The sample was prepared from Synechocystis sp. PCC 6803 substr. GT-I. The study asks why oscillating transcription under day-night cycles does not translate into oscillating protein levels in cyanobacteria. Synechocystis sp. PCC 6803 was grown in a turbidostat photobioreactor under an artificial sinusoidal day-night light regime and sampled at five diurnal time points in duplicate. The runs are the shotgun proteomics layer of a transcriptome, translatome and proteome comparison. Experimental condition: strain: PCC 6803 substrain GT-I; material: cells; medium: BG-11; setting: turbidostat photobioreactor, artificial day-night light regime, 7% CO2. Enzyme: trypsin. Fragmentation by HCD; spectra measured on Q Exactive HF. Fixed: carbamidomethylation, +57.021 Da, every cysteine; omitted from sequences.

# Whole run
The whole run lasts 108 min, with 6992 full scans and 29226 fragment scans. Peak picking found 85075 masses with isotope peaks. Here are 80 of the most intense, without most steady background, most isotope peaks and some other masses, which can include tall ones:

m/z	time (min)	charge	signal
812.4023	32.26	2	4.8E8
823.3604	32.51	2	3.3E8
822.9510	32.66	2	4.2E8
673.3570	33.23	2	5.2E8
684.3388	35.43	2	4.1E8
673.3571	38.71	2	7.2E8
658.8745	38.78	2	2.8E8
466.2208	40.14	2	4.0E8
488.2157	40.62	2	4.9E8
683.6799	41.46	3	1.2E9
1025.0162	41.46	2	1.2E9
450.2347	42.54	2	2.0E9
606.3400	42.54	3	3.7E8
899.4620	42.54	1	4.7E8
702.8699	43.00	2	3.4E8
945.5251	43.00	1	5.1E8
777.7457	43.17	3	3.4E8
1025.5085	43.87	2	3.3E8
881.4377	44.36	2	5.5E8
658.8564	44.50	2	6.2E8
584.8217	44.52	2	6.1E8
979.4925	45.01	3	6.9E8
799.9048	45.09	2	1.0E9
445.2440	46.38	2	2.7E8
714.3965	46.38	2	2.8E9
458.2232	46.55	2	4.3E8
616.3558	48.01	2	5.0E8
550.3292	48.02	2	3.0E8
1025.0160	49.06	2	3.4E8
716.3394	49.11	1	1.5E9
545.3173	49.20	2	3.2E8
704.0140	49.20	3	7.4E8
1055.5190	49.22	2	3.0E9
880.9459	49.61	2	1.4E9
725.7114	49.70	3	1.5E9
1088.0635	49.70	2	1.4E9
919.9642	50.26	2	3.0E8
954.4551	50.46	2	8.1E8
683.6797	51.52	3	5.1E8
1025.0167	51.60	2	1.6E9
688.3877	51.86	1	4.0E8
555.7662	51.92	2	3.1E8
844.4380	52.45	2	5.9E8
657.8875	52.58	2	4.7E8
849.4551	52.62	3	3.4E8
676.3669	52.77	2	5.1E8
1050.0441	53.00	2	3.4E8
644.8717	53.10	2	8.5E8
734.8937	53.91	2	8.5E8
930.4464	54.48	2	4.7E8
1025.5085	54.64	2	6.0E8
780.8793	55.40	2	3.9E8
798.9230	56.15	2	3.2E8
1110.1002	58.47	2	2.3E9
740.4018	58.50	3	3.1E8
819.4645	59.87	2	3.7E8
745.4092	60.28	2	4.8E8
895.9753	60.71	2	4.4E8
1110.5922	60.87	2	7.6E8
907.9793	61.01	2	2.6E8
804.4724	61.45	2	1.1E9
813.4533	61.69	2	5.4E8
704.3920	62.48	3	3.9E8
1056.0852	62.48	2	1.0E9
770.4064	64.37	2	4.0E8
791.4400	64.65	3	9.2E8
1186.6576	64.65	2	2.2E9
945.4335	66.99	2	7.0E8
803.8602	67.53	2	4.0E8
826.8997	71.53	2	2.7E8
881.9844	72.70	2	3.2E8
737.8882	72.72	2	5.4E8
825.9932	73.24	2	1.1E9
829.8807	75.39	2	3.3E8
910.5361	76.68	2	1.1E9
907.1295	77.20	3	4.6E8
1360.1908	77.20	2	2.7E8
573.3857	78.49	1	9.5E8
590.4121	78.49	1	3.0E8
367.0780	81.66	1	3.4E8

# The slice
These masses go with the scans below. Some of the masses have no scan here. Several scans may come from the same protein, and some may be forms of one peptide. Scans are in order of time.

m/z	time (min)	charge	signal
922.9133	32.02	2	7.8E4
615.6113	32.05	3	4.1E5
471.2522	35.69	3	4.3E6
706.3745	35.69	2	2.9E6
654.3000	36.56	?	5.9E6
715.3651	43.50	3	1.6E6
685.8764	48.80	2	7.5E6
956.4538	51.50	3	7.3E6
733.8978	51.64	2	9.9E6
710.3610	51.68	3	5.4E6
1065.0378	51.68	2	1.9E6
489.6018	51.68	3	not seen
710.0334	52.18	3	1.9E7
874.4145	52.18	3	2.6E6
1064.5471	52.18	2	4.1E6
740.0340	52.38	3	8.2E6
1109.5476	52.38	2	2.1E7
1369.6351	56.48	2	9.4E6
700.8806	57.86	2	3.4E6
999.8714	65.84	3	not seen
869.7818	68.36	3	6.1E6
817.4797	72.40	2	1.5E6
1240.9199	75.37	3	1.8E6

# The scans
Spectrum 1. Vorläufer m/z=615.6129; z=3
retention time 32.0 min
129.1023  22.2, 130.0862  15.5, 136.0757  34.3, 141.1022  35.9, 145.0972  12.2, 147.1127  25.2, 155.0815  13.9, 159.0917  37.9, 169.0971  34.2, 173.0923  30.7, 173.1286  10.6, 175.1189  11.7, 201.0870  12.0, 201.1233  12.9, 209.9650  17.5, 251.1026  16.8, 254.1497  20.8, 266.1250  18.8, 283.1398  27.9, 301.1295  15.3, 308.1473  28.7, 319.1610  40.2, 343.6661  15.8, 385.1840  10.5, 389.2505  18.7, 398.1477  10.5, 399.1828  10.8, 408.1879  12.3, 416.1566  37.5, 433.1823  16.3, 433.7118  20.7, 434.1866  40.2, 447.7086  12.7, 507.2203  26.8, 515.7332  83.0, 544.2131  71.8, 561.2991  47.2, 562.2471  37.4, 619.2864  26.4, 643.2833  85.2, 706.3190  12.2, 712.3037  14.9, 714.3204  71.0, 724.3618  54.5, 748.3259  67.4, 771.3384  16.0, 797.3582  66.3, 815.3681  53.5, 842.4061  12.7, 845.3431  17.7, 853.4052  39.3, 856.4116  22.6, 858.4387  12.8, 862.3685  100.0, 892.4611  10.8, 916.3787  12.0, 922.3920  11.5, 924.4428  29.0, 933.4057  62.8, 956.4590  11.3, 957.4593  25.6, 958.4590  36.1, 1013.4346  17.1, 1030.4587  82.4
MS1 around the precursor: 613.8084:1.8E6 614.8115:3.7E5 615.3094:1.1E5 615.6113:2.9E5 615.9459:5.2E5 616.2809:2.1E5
Likeliest peptide: DYHQVATPANWQDGDK (99%)
From: Rehydrin (slr1198, P73348)
Matched peaks:
- 129.1023: y(1)-H2O
- 130.0862: y(1)-NH3
- 136.0757: immonium Y
- 141.1022: int. PA-CO
- 145.0972: int. AT-CO
- 147.1127: y(1)
- 155.0815: int. AT-H2O
- 159.0917: immonium W
- 169.0971: int. PA
- 173.0923: int. AT
- 251.1026: a(2)
- 266.1250: int. HQ
- 283.1398: int. PAN
- 301.1295: int. YH
- 319.1610: y(3)
- 398.1477: b(3)-H2O
- 399.1828: b(7)-H2O^2
- 408.1879: b(7)^2
- 416.1566: b(3)
- 434.1866: y(4)
- 447.7086: b(8)-H2O^2
- 507.2203: y(9)-NH3^2
- 515.7332: y(9)^2
- 544.2131: b(4)
- 562.2471: y(5)
- 643.2833: b(5)
- 706.3190: b(12)^2
- 712.3037: int. PANWQD
- 714.3204: b(6)
- 748.3259: y(6)
- 797.3582: b(7)-H2O
- 815.3681: b(7)
- 845.3431: y(7)-NH3
- 862.3685: y(7)
- 916.3787: y(8)-NH3
- 933.4057: y(8)
- 1013.4346: y(9)-NH3
- 1030.4587: y(9)

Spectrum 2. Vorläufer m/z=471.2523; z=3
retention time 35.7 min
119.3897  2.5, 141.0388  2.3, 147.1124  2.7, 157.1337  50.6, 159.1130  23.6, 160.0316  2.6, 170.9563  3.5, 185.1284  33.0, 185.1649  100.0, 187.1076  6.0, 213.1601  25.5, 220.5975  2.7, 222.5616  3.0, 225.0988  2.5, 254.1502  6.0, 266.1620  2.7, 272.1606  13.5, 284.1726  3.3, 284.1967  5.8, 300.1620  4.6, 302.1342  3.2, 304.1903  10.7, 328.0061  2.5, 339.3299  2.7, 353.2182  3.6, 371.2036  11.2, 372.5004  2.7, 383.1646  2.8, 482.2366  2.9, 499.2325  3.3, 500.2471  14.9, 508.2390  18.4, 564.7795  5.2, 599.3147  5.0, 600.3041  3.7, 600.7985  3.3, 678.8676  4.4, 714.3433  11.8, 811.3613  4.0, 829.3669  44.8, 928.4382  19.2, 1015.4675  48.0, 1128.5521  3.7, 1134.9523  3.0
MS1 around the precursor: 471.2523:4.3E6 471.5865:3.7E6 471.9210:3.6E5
Likeliest peptide: VIALSVDDVESHK (99%)
From: Rehydrin (slr1198, P73348)
Matched peaks:
- 147.1124: y(1)
- 157.1337: int. IA-CO
- 159.1130: int. SV-CO
- 185.1284: int. IA
- 185.1649: a(2)
- 187.1076: int. SV
- 213.1601: b(2)
- 225.0988: int. SH
- 254.1502: int. ALS-H2O
- 266.1620: y(2)-H2O
- 272.1606: int. ALS
- 284.1726: y(2)
- 284.1967: b(3)
- 300.1620: y(5)^2
- 302.1342: int. SVD
- 371.2036: y(3)
- 482.2366: y(4)-H2O
- 499.2325: y(9)-H2O^2
- 500.2471: y(4)
- 508.2390: y(9)^2
- 564.7795: y(10)^2
- 599.3147: y(5)
- 600.3041: y(11)^2
- 714.3433: y(6)
- 811.3613: y(7)-H2O
- 829.3669: y(7)
- 928.4382: y(8)
- 1015.4675: y(9)
- 1128.5521: y(10)

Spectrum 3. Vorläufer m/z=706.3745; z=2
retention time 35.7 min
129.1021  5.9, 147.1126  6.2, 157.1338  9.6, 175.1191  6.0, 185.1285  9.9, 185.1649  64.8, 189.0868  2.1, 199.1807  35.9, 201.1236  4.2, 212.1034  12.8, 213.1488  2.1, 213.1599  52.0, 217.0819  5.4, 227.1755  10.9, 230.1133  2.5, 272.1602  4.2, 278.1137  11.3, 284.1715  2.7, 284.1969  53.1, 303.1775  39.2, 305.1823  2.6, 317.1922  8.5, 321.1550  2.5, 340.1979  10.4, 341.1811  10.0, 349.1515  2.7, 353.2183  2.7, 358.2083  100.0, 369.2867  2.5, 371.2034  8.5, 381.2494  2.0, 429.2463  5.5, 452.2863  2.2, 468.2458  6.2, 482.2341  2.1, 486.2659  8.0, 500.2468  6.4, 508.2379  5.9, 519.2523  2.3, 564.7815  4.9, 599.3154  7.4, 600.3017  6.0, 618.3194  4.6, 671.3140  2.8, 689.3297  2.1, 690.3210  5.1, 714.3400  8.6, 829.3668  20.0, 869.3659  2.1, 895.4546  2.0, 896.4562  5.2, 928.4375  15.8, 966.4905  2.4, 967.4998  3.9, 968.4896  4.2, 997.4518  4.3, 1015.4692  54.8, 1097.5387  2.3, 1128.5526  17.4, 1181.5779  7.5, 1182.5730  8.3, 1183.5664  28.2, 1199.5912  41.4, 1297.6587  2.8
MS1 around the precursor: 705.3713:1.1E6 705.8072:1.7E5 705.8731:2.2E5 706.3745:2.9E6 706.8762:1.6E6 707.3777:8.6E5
Same neutral mass as scan 2, at another charge and at about the same time. Shared peaks include scan 2's y(6), y(7), y(8), y(9), y(9)^2, y(10), y(10)^2 and y(11)^2.
Likeliest peptide: VIALSVDDVESHK (99%)
From: Rehydrin (slr1198, P73348)
Matched peaks:
- 129.1021: y(1)-H2O
- 147.1126: y(1)
- 157.1338: int. IA-CO
- 185.1285: int. IA
- 185.1649: a(2)
- 189.0868: int. ES-CO
- 201.1236: int. LS
- 213.1599: b(2)
- 217.0819: int. ES
- 272.1602: int. ALS
- 284.1715: y(2)
- 284.1969: b(3)
- 371.2034: y(3)
- 482.2341: y(4)-H2O
- 500.2468: y(4)
- 508.2379: y(9)^2
- 564.7815: y(10)^2
- 599.3154: y(5)
- 600.3017: y(11)^2
- 714.3400: y(6)
- 829.3668: y(7)
- 928.4375: y(8)
- 997.4518: y(9)-H2O
- 1015.4692: y(9)
- 1128.5526: y(10)
- 1181.5779: y(11)-H2O
- 1182.5730: y(11)-NH3
- 1199.5912: y(11)
Apparently also in the isolation window: IISEADQALYSAK, charge 2, m/z 704.87; its peaks: b(2) 227.1755, y(3) 305.1823, y(4) 468.2458, y(8) 895.4546, y(9) 966.4905

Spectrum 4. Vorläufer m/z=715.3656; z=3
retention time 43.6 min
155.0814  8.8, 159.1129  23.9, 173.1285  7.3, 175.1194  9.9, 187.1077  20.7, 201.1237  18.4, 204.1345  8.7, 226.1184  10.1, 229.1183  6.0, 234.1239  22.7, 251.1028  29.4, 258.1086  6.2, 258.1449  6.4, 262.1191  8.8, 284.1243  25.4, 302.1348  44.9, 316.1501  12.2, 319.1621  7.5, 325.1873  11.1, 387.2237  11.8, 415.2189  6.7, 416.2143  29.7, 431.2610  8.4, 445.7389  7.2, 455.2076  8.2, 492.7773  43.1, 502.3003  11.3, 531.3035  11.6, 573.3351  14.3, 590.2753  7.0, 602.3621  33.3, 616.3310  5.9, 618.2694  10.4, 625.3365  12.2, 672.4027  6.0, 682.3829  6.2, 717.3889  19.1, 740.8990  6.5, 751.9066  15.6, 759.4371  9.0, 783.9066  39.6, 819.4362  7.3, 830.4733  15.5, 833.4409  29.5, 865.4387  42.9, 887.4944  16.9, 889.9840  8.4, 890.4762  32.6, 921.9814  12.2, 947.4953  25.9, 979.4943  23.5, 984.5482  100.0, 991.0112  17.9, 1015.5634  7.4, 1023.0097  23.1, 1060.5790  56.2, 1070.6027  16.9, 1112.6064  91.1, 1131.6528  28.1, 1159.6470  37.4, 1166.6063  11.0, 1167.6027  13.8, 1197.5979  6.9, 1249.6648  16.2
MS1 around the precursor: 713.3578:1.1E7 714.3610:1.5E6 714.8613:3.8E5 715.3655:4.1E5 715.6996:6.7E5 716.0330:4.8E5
Likeliest peptide: VSDLYGM[Oxidation]IHPNALN[Deamidated]NLTVR (98%)
From: Rehydrin (slr1198, P73348)
Matched peaks:
- 159.1129: a(2)
- 175.1194: y(1)
- 187.1077: b(2)
- 284.1243: b(3)-H2O
- 302.1348: b(3)
- 316.1501: int. SDL
- 387.2237: a(4)
- 415.2189: b(4)
- 455.2076: int. GM[Oxidation]IH
- 602.3621: y(5)
- 616.3310: y(11)-H2O^2
- 625.3365: y(11)^2
- 717.3889: y(6)
- 751.9066: y(14)-CH4SO^2
- 783.9066: y(14)^2
- 830.4733: y(7)
- 833.4409: y(15)-CH4SO^2
- 865.4387: y(15)^2
- 889.9840: y(16)-CH4SO^2
- 921.9814: y(16)^2
- 947.4953: y(17)-CH4SO^2
- 979.4943: y(17)^2
- 991.0112: y(18)-CH4SO^2
- 1023.0097: y(18)^2
- 1112.6064: y(10)
- 1249.6648: y(11)

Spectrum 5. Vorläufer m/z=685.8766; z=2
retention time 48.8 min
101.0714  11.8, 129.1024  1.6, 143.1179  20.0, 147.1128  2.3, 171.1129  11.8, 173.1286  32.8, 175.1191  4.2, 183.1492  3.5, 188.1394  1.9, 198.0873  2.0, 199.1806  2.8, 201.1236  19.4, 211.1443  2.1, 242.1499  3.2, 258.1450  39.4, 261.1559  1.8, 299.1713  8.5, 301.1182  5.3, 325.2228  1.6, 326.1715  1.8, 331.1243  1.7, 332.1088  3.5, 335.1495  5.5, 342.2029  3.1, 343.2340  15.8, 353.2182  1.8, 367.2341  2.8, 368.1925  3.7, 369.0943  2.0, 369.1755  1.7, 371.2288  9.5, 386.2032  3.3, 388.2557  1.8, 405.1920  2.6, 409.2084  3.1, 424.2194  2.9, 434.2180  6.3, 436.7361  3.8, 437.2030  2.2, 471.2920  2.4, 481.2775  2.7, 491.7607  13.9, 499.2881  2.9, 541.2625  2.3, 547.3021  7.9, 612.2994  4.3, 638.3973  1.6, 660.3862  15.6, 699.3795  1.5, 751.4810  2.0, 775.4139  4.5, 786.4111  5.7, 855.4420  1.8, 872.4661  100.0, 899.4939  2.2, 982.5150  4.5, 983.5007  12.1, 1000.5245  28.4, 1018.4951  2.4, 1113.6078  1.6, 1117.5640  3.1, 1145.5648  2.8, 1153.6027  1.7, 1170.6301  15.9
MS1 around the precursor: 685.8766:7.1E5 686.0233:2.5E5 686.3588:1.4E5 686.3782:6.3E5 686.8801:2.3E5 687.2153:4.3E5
Likeliest peptide: SIGIQPDILVCR (99%)
From: CTP synthase (pyrG, P74208)
Matched peaks:
- 101.0714: immonium Q
- 143.1179: int. IG-CO
- 171.1129: int. IG
- 173.1286: a(2)
- 175.1191: y(1)
- 201.1236: b(2)
- 242.1499: int. IQ
- 258.1450: b(3)
- 299.1713: int. GIQ
- 326.1715: int. PDI
- 335.1495: y(2)
- 342.2029: int. DIL
- 343.2340: a(4)
- 353.2182: b(4)-H2O
- 371.2288: b(4)
- 434.2180: y(3)
- 436.7361: y(7)^2
- 471.2920: a(5)
- 481.2775: b(5)-H2O
- 491.7607: y(8)-H2O^2
- 499.2881: b(5)
- 547.3021: y(4)
- 660.3862: y(5)
- 775.4139: y(6)
- 855.4420: y(7)-NH3
- 872.4661: y(7)
- 982.5150: y(8)-H2O
- 983.5007: y(8)-NH3
- 1000.5245: y(8)
- 1113.6078: y(9)
- 1153.6027: y(10)-NH3
- 1170.6301: y(10)

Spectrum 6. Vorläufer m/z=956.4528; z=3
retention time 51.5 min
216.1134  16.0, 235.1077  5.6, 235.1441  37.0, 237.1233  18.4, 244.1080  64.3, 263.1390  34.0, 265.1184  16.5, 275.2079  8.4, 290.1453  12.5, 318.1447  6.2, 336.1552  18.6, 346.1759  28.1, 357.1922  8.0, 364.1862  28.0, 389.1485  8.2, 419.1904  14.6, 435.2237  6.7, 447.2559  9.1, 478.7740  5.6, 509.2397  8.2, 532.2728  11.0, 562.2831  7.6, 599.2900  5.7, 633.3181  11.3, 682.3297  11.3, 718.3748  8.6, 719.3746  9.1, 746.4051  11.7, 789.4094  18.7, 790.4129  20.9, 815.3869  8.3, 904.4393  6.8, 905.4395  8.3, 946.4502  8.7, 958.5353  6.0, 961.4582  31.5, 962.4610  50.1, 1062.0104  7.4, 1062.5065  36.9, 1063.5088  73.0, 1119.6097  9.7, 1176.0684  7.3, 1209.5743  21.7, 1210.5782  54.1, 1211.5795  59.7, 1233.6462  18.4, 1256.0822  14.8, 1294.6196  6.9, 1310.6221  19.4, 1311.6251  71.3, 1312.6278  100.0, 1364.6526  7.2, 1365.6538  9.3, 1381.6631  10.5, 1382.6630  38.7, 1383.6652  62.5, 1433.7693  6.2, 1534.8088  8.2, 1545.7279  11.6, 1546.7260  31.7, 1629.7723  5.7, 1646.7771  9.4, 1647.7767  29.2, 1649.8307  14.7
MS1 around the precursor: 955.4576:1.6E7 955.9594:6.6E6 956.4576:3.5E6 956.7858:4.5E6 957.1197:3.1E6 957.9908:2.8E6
Likeliest peptide: GWICDIDETQN[Deamidated]TTVNYPILADGDKK (95%)
From: Rehydrin (slr1198, P73348)
Matched peaks:
- 216.1134: a(2)
- 244.1080: b(2)
- 275.2079: y(2)
- 357.1922: b(3)
- 389.1485: int. ICD
- 447.2559: y(4)
- 478.7740: y(9)^2
- 562.2831: y(5)
- 633.3181: y(6)
- 746.4051: y(7)
- 1062.0104: y(19)^2
- 1119.6097: y(10)
- 1176.0684: y(21)^2
- 1233.6462: y(11)
- 1256.0822: y(22)^2
- 1312.6278: y(23)^2
- 1433.7693: y(13)
- 1534.8088: y(14)
- 1649.8307: y(15)

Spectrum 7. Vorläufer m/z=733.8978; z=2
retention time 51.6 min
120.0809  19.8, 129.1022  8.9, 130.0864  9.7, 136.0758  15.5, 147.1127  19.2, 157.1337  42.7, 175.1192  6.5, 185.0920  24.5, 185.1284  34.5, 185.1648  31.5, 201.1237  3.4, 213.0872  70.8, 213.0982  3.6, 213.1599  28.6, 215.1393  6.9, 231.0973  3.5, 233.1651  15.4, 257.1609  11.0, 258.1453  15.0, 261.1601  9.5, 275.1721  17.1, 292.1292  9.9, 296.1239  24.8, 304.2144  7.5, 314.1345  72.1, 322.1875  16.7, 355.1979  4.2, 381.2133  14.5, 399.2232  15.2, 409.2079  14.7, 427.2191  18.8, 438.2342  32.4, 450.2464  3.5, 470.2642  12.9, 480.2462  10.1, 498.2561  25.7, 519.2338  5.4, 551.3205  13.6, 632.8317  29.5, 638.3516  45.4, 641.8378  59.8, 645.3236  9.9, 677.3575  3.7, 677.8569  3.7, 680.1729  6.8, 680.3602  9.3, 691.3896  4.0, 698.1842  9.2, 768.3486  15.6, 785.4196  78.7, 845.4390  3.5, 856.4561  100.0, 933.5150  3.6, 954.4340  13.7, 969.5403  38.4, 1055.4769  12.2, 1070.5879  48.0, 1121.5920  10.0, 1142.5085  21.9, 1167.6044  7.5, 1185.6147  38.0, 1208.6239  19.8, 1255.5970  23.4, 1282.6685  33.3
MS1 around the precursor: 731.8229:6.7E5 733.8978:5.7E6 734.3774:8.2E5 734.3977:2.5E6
Likeliest peptide: IAPDTLAFSLYQK (99%)
From: CTP synthase (pyrG, P74208)
Matched peaks:
- 120.0809: immonium F
- 129.1022: y(1)-H2O
- 130.0864: y(1)-NH3
- 136.0758: immonium Y
- 147.1127: y(1)
- 157.1337: a(2)
- 185.0920: int. PD-CO
- 185.1284: b(2)
- 201.1237: int. SL
- 213.0872: int. PD
- 215.1393: int. TL
- 257.1609: y(2)-H2O
- 258.1453: y(2)-NH3
- 275.1721: y(2)
- 292.1292: int. YQ
- 296.1239: int. PDT-H2O
- 314.1345: int. PDT
- 427.2191: int. PDTL
- 438.2342: y(3)
- 470.2642: a(5)
- 480.2462: b(5)-H2O
- 498.2561: b(5)
- 551.3205: y(4)
- 632.8317: y(11)-H2O^2
- 638.3516: y(5)
- 641.8378: y(11)^2
- 645.3236: int. PDTLAF
- 677.3575: y(12)^2
- 677.8569: y(12)^2 isotope
- 785.4196: y(6)
- 856.4561: y(7)
- 969.5403: y(8)
- 1070.5879: y(9)
- 1167.6044: y(10)-H2O
- 1185.6147: y(10)
- 1282.6685: y(11)
Apparently also in the isolation window: LVLSTWTETDFR, charge 2, m/z 734.38; its peaks: y(1) 175.1192, b(2) 213.1599, y(2) 322.1875, y(6) 768.3486, y(7) 954.4340, y(8) 1055.4769, y(9) 1142.5085, y(10) 1255.5970

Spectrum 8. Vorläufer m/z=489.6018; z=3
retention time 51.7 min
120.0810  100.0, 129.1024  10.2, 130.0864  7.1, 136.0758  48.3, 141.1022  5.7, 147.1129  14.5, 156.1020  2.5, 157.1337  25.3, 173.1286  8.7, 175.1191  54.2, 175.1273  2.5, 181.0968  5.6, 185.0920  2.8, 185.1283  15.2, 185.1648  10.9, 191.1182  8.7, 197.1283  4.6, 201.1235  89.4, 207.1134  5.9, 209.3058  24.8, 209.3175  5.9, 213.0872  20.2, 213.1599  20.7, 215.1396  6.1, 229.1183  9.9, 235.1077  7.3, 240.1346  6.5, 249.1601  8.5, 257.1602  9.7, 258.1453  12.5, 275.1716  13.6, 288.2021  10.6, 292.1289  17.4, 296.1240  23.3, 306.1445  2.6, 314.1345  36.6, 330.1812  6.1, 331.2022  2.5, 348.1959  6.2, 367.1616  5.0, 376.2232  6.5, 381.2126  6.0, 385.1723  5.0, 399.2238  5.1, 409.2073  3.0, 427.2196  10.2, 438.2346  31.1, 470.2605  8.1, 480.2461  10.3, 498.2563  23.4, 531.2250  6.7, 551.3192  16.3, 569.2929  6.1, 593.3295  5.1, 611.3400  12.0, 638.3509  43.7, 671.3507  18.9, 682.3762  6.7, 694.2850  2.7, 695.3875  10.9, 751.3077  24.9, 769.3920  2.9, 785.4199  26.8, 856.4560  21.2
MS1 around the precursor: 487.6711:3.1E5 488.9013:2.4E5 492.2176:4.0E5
Same neutral mass as scan 7, at another charge and at about the same time. Shared peaks include scan 7's b(5), y(1), y(2), y(3), y(4), y(5), y(6) and y(7).
Likeliest peptide: IAPDTLAFSLYQK (99%)
From: CTP synthase (pyrG, P74208)
Matched peaks:
- 120.0810: immonium F
- 129.1024: y(1)-H2O
- 130.0864: y(1)-NH3
- 136.0758: immonium Y
- 147.1129: y(1)
- 157.1337: a(2)
- 173.1286: int. SL-CO
- 185.0920: int. PD-CO
- 185.1283: b(2)
- 197.1283: int. TL-H2O
- 201.1235: int. SL
- 207.1134: int. FS-CO
- 213.0872: int. PD
- 215.1396: int. TL
- 235.1077: int. FS
- 257.1602: y(2)-H2O
- 258.1453: y(2)-NH3
- 275.1716: y(2)
- 292.1289: int. YQ
- 296.1240: int. PDT-H2O
- 306.1445: int. AFS
- 314.1345: int. PDT
- 385.1723: int. APDT
- 427.2196: int. PDTL
- 438.2346: y(3)
- 470.2605: a(5)
- 480.2461: b(5)-H2O
- 498.2563: b(5)
- 551.3192: y(4)
- 593.3295: b(6)-H2O
- 611.3400: b(6)
- 638.3509: y(5)
- 682.3762: b(7)
- 785.4199: y(6)
- 856.4560: y(7)

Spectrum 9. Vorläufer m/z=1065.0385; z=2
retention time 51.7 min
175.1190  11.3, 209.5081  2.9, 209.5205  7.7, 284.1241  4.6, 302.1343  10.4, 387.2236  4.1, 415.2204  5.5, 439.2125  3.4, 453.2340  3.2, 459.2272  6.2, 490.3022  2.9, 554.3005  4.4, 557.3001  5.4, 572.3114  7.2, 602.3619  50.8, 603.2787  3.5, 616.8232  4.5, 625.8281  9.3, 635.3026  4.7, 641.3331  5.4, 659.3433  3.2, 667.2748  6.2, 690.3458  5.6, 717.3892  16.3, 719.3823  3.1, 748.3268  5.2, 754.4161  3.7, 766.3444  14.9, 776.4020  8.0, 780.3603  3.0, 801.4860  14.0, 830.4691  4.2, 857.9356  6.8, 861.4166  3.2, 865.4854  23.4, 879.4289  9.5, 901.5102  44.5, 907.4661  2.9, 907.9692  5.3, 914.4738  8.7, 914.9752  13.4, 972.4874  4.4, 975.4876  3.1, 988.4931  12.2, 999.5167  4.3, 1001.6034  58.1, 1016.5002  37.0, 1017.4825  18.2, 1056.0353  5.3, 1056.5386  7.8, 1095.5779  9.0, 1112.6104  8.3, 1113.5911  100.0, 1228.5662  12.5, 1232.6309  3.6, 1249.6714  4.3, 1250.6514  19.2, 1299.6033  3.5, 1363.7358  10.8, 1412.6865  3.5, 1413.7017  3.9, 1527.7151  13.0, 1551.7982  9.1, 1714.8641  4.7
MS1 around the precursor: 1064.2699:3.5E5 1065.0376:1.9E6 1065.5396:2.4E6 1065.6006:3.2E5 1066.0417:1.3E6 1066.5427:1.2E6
Against scan 4, the neutral mass is about 15.01 Da lighter. The peaks in common include scan 4's b(3), b(4), y(1), y(5), y(6) and y(7). Moved by the same mass, divided by the ion's charge: that scan's y(14)^2 to 776.4020, y(15)^2 to 857.9356, y(16)^2 to 914.4738.
Likeliest peptide: VSDLYGMIHPN[Deamidated]ALN[Deamidated]NLTVR (99%)
From: Rehydrin (slr1198, P73348)
Matched peaks:
- 175.1190: y(1)
- 284.1241: b(3)-H2O
- 302.1343: b(3)
- 387.2236: a(4)
- 415.2204: b(4)
- 439.2125: int. GMIH
- 557.3001: y(10)^2
- 602.3619: y(5)
- 616.8232: y(11)-H2O^2
- 625.8281: y(11)^2
- 635.3026: b(6)
- 717.3892: y(6)
- 748.3268: b(7)-H2O
- 766.3444: b(7)
- 776.4020: y(14)^2
- 830.4691: y(7)
- 857.9356: y(15)^2
- 861.4166: b(8)-H2O
- 879.4289: b(8)
- 901.5102: y(8)
- 914.4738: y(16)^2
- 914.9752: y(16)^2 isotope
- 999.5167: y(9)-NH3
- 1056.0353: p-H2O^2
- 1056.5386: p-H2O^2 isotope
- 1095.5779: y(10)-H2O
- 1113.5911: y(10)
- 1228.5662: b(11)
- 1232.6309: y(11)-H2O
- 1250.6514: y(11)
- 1299.6033: b(12)
- 1363.7358: y(12)
- 1412.6865: b(13)
- 1413.7017: b(13) isotope
- 1527.7151: b(14)
- 1551.7982: y(14)
- 1714.8641: y(15)

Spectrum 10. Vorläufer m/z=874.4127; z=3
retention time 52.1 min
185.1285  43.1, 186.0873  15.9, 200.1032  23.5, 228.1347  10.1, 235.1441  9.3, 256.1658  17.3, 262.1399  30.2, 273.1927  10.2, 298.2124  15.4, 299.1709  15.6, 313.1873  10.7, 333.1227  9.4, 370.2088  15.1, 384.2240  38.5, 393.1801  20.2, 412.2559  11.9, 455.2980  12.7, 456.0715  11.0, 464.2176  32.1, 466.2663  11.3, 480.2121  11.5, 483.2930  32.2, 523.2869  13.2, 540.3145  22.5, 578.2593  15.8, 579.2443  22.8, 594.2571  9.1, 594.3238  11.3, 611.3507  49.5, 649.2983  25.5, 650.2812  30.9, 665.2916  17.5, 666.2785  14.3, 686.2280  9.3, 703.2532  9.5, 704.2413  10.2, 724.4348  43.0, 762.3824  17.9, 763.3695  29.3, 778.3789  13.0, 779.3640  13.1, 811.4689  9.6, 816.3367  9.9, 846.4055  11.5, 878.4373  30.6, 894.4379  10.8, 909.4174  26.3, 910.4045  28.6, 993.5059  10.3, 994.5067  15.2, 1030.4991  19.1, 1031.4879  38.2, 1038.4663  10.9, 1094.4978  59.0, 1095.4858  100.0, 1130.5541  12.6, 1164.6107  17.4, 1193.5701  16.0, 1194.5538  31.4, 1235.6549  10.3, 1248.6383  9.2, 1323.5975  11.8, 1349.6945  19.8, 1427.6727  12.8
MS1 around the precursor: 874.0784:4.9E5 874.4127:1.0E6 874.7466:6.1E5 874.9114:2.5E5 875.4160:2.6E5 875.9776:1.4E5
Likeliest peptide: none found

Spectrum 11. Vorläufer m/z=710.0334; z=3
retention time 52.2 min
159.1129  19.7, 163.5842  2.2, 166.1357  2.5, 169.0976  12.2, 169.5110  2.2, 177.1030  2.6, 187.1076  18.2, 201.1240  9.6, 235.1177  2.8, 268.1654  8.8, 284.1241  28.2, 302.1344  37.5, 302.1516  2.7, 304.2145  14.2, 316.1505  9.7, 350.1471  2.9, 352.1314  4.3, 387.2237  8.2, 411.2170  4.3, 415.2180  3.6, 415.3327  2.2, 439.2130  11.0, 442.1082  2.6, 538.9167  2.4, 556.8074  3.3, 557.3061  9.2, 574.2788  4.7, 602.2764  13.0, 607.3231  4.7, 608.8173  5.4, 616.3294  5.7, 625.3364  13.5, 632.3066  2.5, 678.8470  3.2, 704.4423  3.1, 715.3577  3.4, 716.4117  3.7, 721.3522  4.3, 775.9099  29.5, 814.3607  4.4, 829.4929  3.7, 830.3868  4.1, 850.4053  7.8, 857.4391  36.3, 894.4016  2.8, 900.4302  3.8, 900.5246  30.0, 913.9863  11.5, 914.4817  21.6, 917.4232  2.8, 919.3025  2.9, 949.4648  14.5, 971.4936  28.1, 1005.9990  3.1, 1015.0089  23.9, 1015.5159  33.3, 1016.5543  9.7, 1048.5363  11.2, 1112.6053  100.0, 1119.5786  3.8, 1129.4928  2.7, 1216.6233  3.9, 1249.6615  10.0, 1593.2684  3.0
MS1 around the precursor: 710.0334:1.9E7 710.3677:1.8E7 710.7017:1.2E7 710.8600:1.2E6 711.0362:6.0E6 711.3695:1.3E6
Against scan 9, the neutral mass is about 0.98 Da lighter. Shared peaks include that scan's b(3) and b(4). Shifted by that mass, divided by the ion's charge: scan 9's y(6) to 716.4117, y(7) to 829.4929, y(8) to 900.5246, y(10) to 1112.6053, y(10)^2 to 556.8074.
Likeliest peptide: VSDLYGMIHPN[Deamidated]ALNNLTVR (98%)
From: Rehydrin (slr1198, P73348)
Matched peaks:
- 159.1129: a(2)
- 169.0976: b(2)-H2O
- 187.1076: b(2)
- 201.1240: int. TV
- 235.1177: int. HP
- 284.1241: b(3)-H2O
- 302.1344: b(3)
- 302.1516: int. GMI
- 316.1505: int. SDL
- 350.1471: int. HPN[Deamidated]
- 352.1314: int. YGM
- 387.2237: a(4)
- 415.2180: b(4)
- 439.2130: int. GMIH
- 556.8074: y(10)^2
- 616.3294: y(11)-H2O^2
- 625.3364: y(11)^2
- 716.4117: y(6)
- 775.9099: y(14)^2
- 829.4929: y(7)
- 857.4391: y(15)^2
- 900.5246: y(8)
- 913.9863: y(16)^2
- 914.4817: y(16)^2 isotope
- 971.4936: y(17)^2
- 1005.9990: y(18)-H2O^2
- 1015.0089: y(18)^2
- 1015.5159: y(18)^2 isotope
- 1112.6053: y(10)
- 1249.6615: y(11)

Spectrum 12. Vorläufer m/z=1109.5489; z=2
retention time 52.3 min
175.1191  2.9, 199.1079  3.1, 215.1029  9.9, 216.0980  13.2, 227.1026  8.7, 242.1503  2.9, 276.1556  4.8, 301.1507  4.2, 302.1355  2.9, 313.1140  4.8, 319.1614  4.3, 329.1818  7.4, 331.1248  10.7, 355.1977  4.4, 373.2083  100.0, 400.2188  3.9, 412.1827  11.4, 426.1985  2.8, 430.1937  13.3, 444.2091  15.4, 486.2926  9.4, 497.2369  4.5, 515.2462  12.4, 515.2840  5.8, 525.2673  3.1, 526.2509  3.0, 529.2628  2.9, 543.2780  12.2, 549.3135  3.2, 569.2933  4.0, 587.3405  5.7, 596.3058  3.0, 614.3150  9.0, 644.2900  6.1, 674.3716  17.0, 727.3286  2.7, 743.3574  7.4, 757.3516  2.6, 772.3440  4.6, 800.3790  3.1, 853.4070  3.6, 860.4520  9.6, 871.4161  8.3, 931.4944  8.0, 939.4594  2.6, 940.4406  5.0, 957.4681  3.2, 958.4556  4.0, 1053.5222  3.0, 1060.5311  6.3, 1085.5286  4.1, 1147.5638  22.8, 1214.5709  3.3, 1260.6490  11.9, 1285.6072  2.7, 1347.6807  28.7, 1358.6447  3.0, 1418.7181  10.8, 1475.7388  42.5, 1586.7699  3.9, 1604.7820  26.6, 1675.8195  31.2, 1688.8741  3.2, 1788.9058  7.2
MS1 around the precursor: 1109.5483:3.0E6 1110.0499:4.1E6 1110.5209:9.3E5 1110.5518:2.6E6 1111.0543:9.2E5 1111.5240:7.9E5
Likeliest peptide: VDSQLAEGASLSEAWSTIPEK (99%)
From: Photosystem II CP47 reaction center protein (psbB, P05429)
Matched peaks:
- 199.1079: int. PE-CO
- 215.1029: b(2)
- 216.0980: int. SQ
- 227.1026: int. PE
- 242.1503: int. QL
- 276.1556: y(2)
- 302.1355: b(3)
- 313.1140: int. DSQ-H2O
- 329.1818: int. SQL
- 331.1248: int. DSQ
- 355.1977: y(3)-H2O
- 373.2083: y(3)
- 400.2188: int. SQLA
- 412.1827: b(4)-H2O
- 430.1937: b(4)
- 444.2091: int. DSQL
- 486.2926: y(4)
- 515.2840: a(5)
- 525.2673: b(5)-H2O
- 526.2509: b(5)-NH3
- 543.2780: b(5)
- 587.3405: y(5)
- 596.3058: b(6)-H2O
- 614.3150: b(6)
- 674.3716: y(6)
- 743.3574: b(7)
- 800.3790: b(8)
- 853.4070: b(9)-H2O
- 860.4520: y(7)
- 871.4161: b(9)
- 931.4944: y(8)
- 940.4406: b(10)-H2O
- 958.4556: b(10)
- 1053.5222: b(11)-H2O
- 1060.5311: y(9)
- 1147.5638: y(10)
- 1260.6490: y(11)
- 1347.6807: y(12)
- 1358.6447: b(14)
- 1418.7181: y(13)
- 1475.7388: y(14)
- 1586.7699: y(15)-H2O
- 1604.7820: y(15)
- 1675.8195: y(16)
- 1788.9058: y(17)

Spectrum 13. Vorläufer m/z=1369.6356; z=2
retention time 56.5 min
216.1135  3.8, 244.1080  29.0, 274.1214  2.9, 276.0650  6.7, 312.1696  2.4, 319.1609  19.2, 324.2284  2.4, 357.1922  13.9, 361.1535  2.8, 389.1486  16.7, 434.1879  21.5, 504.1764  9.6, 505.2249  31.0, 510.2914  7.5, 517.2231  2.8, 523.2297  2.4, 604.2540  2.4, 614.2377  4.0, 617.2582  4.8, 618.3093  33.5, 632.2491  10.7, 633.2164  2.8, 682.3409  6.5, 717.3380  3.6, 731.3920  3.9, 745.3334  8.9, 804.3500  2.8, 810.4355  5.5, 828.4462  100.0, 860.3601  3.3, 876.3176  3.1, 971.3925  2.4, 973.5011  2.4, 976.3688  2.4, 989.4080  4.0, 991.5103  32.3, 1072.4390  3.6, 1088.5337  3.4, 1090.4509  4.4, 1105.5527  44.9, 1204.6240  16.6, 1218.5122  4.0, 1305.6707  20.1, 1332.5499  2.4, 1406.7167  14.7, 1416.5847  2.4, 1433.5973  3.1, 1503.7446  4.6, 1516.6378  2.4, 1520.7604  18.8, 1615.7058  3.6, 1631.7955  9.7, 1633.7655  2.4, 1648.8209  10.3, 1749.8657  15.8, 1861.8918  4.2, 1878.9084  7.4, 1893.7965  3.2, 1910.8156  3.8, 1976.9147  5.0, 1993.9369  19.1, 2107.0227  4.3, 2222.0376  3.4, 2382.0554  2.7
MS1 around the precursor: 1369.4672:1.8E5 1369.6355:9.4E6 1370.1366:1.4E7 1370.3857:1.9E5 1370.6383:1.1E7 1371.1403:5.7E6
Against scan 6, the neutral mass is about 129.08 Da lighter. Shared peaks include scan 6's b(2) and b(3). Shifted by that mass: that scan's y(15) to 1520.7604 (y(14) here).
Likeliest peptide: GWICDIDETQNTTVNYPILADGDK (99%)
From: Rehydrin (slr1198, P73348)
Matched peaks:
- 216.1135: a(2)
- 244.1080: b(2)
- 274.1214: int. IC
- 276.0650: int. CD
- 319.1609: y(3)
- 324.2284: int. PIL
- 357.1922: b(3)
- 389.1486: int. ICD
- 434.1879: y(4)
- 504.1764: int. CDID
- 505.2249: y(5)
- 510.2914: int. PILAD
- 517.2231: b(4)
- 604.2540: a(5)
- 614.2377: b(5)-H2O
- 618.3093: y(6)
- 632.2491: b(5)
- 717.3380: a(6)
- 731.3920: y(7)
- 745.3334: b(6)
- 810.4355: y(8)-H2O
- 828.4462: y(8)
- 860.3601: b(7)
- 971.3925: b(8)-H2O
- 973.5011: y(9)-H2O
- 989.4080: b(8)
- 991.5103: y(9)
- 1072.4390: b(9)-H2O
- 1088.5337: y(10)-NH3
- 1090.4509: b(9)
- 1105.5527: y(10)
- 1204.6240: y(11)
- 1218.5122: b(10)
- 1305.6707: y(12)
- 1332.5499: b(11)
- 1406.7167: y(13)
- 1416.5847: b(12)-NH3
- 1433.5973: b(12)
- 1503.7446: y(14)-NH3
- 1516.6378: b(13)-H2O
- 1520.7604: y(14)
- 1615.7058: b(14)-H2O
- 1631.7955: y(15)-NH3
- 1648.8209: y(15)
- 1749.8657: y(16)
- 1861.8918: y(17)-NH3
- 1878.9084: y(17)
- 1893.7965: b(16)-NH3
- 1910.8156: b(16)
- 1976.9147: y(18)-NH3
- 1993.9369: y(18)
- 2107.0227: y(19)
- 2222.0376: y(20)

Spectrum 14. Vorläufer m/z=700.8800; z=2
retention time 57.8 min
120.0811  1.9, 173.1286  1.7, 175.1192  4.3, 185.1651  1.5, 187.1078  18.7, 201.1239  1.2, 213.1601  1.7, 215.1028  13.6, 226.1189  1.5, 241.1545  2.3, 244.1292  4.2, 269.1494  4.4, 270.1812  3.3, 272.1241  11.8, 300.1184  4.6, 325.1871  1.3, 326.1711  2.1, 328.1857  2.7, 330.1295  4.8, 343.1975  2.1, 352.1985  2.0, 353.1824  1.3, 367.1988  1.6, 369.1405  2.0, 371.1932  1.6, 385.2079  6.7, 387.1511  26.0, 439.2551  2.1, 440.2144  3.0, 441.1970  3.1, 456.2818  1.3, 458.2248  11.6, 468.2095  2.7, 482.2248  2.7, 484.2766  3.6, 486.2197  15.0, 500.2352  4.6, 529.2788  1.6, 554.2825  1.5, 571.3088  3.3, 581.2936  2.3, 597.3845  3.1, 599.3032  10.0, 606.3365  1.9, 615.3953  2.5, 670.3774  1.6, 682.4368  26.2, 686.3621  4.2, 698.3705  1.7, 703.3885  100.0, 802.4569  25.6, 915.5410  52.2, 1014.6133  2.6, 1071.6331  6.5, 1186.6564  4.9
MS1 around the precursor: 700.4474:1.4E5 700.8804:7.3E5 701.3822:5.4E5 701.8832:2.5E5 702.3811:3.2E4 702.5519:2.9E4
Likeliest peptide: DVDGVLVPGGFGIR (99%)
From: CTP synthase (pyrG, P74208)
Matched peaks:
- 120.0811: immonium F
- 175.1192: y(1)
- 185.1651: int. VL-CO
- 187.1078: a(2)
- 213.1601: int. VL
- 215.1028: b(2)
- 270.1812: int. GVL
- 272.1241: int. VDG
- 330.1295: b(3)
- 352.1985: y(7)^2
- 369.1405: b(4)-H2O
- 371.1932: int. VDGV
- 385.2079: int. DGVL
- 387.1511: b(4)
- 458.2248: a(5)
- 468.2095: b(5)-H2O
- 486.2197: b(5)
- 529.2788: int. PGGFGI
- 571.3088: a(6)
- 581.2936: b(6)-H2O
- 599.3032: b(6)
- 606.3365: y(6)
- 670.3774: a(7)
- 686.3621: y(7)-NH3
- 698.3705: b(7)
- 703.3885: y(7)
- 802.4569: y(8)
- 915.5410: y(9)
- 1014.6133: y(10)
- 1071.6331: y(11)
- 1186.6564: y(12)

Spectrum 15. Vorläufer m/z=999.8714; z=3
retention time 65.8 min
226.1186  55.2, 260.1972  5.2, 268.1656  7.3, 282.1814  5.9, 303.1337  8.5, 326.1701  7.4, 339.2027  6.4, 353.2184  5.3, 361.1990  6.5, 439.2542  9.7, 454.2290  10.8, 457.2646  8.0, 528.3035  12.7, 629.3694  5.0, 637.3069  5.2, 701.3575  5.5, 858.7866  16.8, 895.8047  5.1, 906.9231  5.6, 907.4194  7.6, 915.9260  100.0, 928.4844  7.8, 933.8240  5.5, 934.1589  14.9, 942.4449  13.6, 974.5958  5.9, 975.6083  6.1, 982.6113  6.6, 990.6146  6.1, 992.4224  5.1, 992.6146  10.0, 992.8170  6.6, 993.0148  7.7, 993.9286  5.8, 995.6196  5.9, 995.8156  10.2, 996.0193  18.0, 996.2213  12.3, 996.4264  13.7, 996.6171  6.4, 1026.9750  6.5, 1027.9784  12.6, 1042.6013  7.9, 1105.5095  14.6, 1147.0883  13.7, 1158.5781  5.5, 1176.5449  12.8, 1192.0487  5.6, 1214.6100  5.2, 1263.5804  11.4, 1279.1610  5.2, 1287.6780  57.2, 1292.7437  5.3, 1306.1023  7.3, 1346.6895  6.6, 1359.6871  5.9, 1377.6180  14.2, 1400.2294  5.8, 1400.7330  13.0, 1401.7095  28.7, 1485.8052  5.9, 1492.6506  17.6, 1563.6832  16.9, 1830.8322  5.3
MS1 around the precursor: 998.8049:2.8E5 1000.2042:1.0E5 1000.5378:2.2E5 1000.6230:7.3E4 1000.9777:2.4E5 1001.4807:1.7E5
Likeliest peptide: VVPQPAIAQQEETWQHLQNLWQILK (90%)
From: Uncharacterized protein sll0005 (sll0005, Q55680)
Matched peaks:
- 260.1972: y(2)
- 933.8240: y(23)^3
- 934.1589: y(23)^3 isotope
- 1042.6013: y(8)
- 1147.0883: y(18)^2
- 1279.1610: y(21)-NH3^2
- 1287.6780: y(21)^2
- 1292.7437: y(10)
- 1400.2294: y(23)^2
- 1400.7330: y(23)^2 isotope

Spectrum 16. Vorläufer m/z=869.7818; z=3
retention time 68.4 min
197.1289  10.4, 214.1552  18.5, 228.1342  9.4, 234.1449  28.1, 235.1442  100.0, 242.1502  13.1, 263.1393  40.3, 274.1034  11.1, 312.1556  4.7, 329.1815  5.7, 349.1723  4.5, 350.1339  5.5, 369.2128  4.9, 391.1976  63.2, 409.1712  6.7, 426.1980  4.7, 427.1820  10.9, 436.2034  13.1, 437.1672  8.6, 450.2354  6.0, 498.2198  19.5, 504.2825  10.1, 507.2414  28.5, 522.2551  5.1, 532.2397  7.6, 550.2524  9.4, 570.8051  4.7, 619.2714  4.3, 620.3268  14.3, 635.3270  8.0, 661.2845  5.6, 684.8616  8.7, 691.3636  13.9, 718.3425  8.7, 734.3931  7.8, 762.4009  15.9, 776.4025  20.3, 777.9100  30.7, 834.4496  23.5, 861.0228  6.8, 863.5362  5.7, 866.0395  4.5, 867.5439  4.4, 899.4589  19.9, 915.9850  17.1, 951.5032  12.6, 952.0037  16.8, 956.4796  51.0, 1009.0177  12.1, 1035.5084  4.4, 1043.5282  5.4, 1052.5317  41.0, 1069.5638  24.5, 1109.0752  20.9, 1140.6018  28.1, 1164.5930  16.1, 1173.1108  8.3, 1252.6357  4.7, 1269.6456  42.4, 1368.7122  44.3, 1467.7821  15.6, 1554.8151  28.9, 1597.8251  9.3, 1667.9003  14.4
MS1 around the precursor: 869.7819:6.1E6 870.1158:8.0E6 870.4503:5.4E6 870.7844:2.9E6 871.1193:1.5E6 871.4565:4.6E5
Likeliest peptide: YVQLSDAYLSVVEALGHAAIASDSK (99%)
From: CTP synthase (pyrG, P74208)
Matched peaks:
- 214.1552: int. QL-CO
- 228.1342: int. VQ
- 234.1449: y(2)
- 235.1442: a(2)
- 242.1502: int. QL
- 263.1393: b(2)
- 274.1034: int. SDA
- 329.1815: int. QLS
- 349.1723: y(3)
- 350.1339: int. DAY
- 391.1976: b(3)
- 436.2034: y(4)
- 437.1672: int. SDAY
- 450.2354: y(9)^2
- 504.2825: b(4)
- 507.2414: y(5)
- 570.8051: y(12)^2
- 620.3268: y(6)
- 635.3270: y(13)^2
- 684.8616: y(14)^2
- 691.3636: y(7)
- 734.3931: y(15)^2
- 762.4009: y(8)
- 777.9100: y(16)^2
- 834.4496: y(17)^2
- 899.4589: y(9)
- 915.9850: y(18)^2
- 951.5032: y(19)^2
- 952.0037: y(19)^2 isotope
- 956.4796: y(10)
- 1009.0177: y(20)^2
- 1035.5084: b(9)-H2O
- 1043.5282: y(21)-H2O^2
- 1052.5317: y(21)^2
- 1069.5638: y(11)
- 1109.0752: y(22)^2
- 1140.6018: y(12)
- 1164.5930: y(23)-NH3^2
- 1173.1108: y(23)^2
- 1269.6456: y(13)
- 1368.7122: y(14)
- 1467.7821: y(15)
- 1554.8151: y(16)
- 1667.9003: y(17)

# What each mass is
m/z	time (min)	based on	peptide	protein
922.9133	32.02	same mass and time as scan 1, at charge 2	DYHQVATPANWQDGDK	Rehydrin (P73348)
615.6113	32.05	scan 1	DYHQVATPANWQDGDK	Rehydrin (P73348)
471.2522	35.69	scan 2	VIALSVDDVESHK	Rehydrin (P73348)
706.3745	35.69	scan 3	VIALSVDDVESHK	Rehydrin (P73348)
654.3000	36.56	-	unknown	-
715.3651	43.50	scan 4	VSDLYGM[Oxidation]IHPNALN[Deamidated]NLTVR	Rehydrin (P73348)
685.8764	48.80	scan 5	SIGIQPDILVCR	pyrG
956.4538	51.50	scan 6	GWICDIDETQN[Deamidated]TTVNYPILADGDKK	Rehydrin (P73348)
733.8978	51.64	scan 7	IAPDTLAFSLYQK	pyrG
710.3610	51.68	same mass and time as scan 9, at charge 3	VSDLYGMIHPN[Deamidated]ALN[Deamidated]NLTVR	Rehydrin (P73348)
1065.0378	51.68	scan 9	VSDLYGMIHPN[Deamidated]ALN[Deamidated]NLTVR	Rehydrin (P73348)
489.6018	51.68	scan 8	IAPDTLAFSLYQK	pyrG
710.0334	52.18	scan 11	VSDLYGMIHPN[Deamidated]ALNNLTVR	Rehydrin (P73348)
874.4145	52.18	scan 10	unknown	-
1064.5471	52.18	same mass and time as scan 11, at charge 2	VSDLYGMIHPN[Deamidated]ALNNLTVR	Rehydrin (P73348)
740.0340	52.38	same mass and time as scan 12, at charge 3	VDSQLAEGASLSEAWSTIPEK	psbB
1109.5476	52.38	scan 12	VDSQLAEGASLSEAWSTIPEK	psbB
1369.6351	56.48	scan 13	GWICDIDETQNTTVNYPILADGDK	Rehydrin (P73348)
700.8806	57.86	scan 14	DVDGVLVPGGFGIR	pyrG
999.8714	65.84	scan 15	VVPQPAIAQQEETWQHLQNLWQILK	sll0005
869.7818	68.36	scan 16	YVQLSDAYLSVVEALGHAAIASDSK	pyrG
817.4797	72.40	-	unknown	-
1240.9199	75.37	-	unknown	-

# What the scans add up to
- Scans 1, 2, 3, 4, 6, 9, 11 and 13: 5 peptides of Rehydrin (slr1198, P73348). These scans cover residues 66-122 and 161-176 of its 211 residues.
- Scans 5, 7, 8, 14 and 16: 4 peptides of CTP synthase (pyrG, P74208). These scans cover residues 201-212, 299-323, 345-358 and 440-452 of its 552 residues.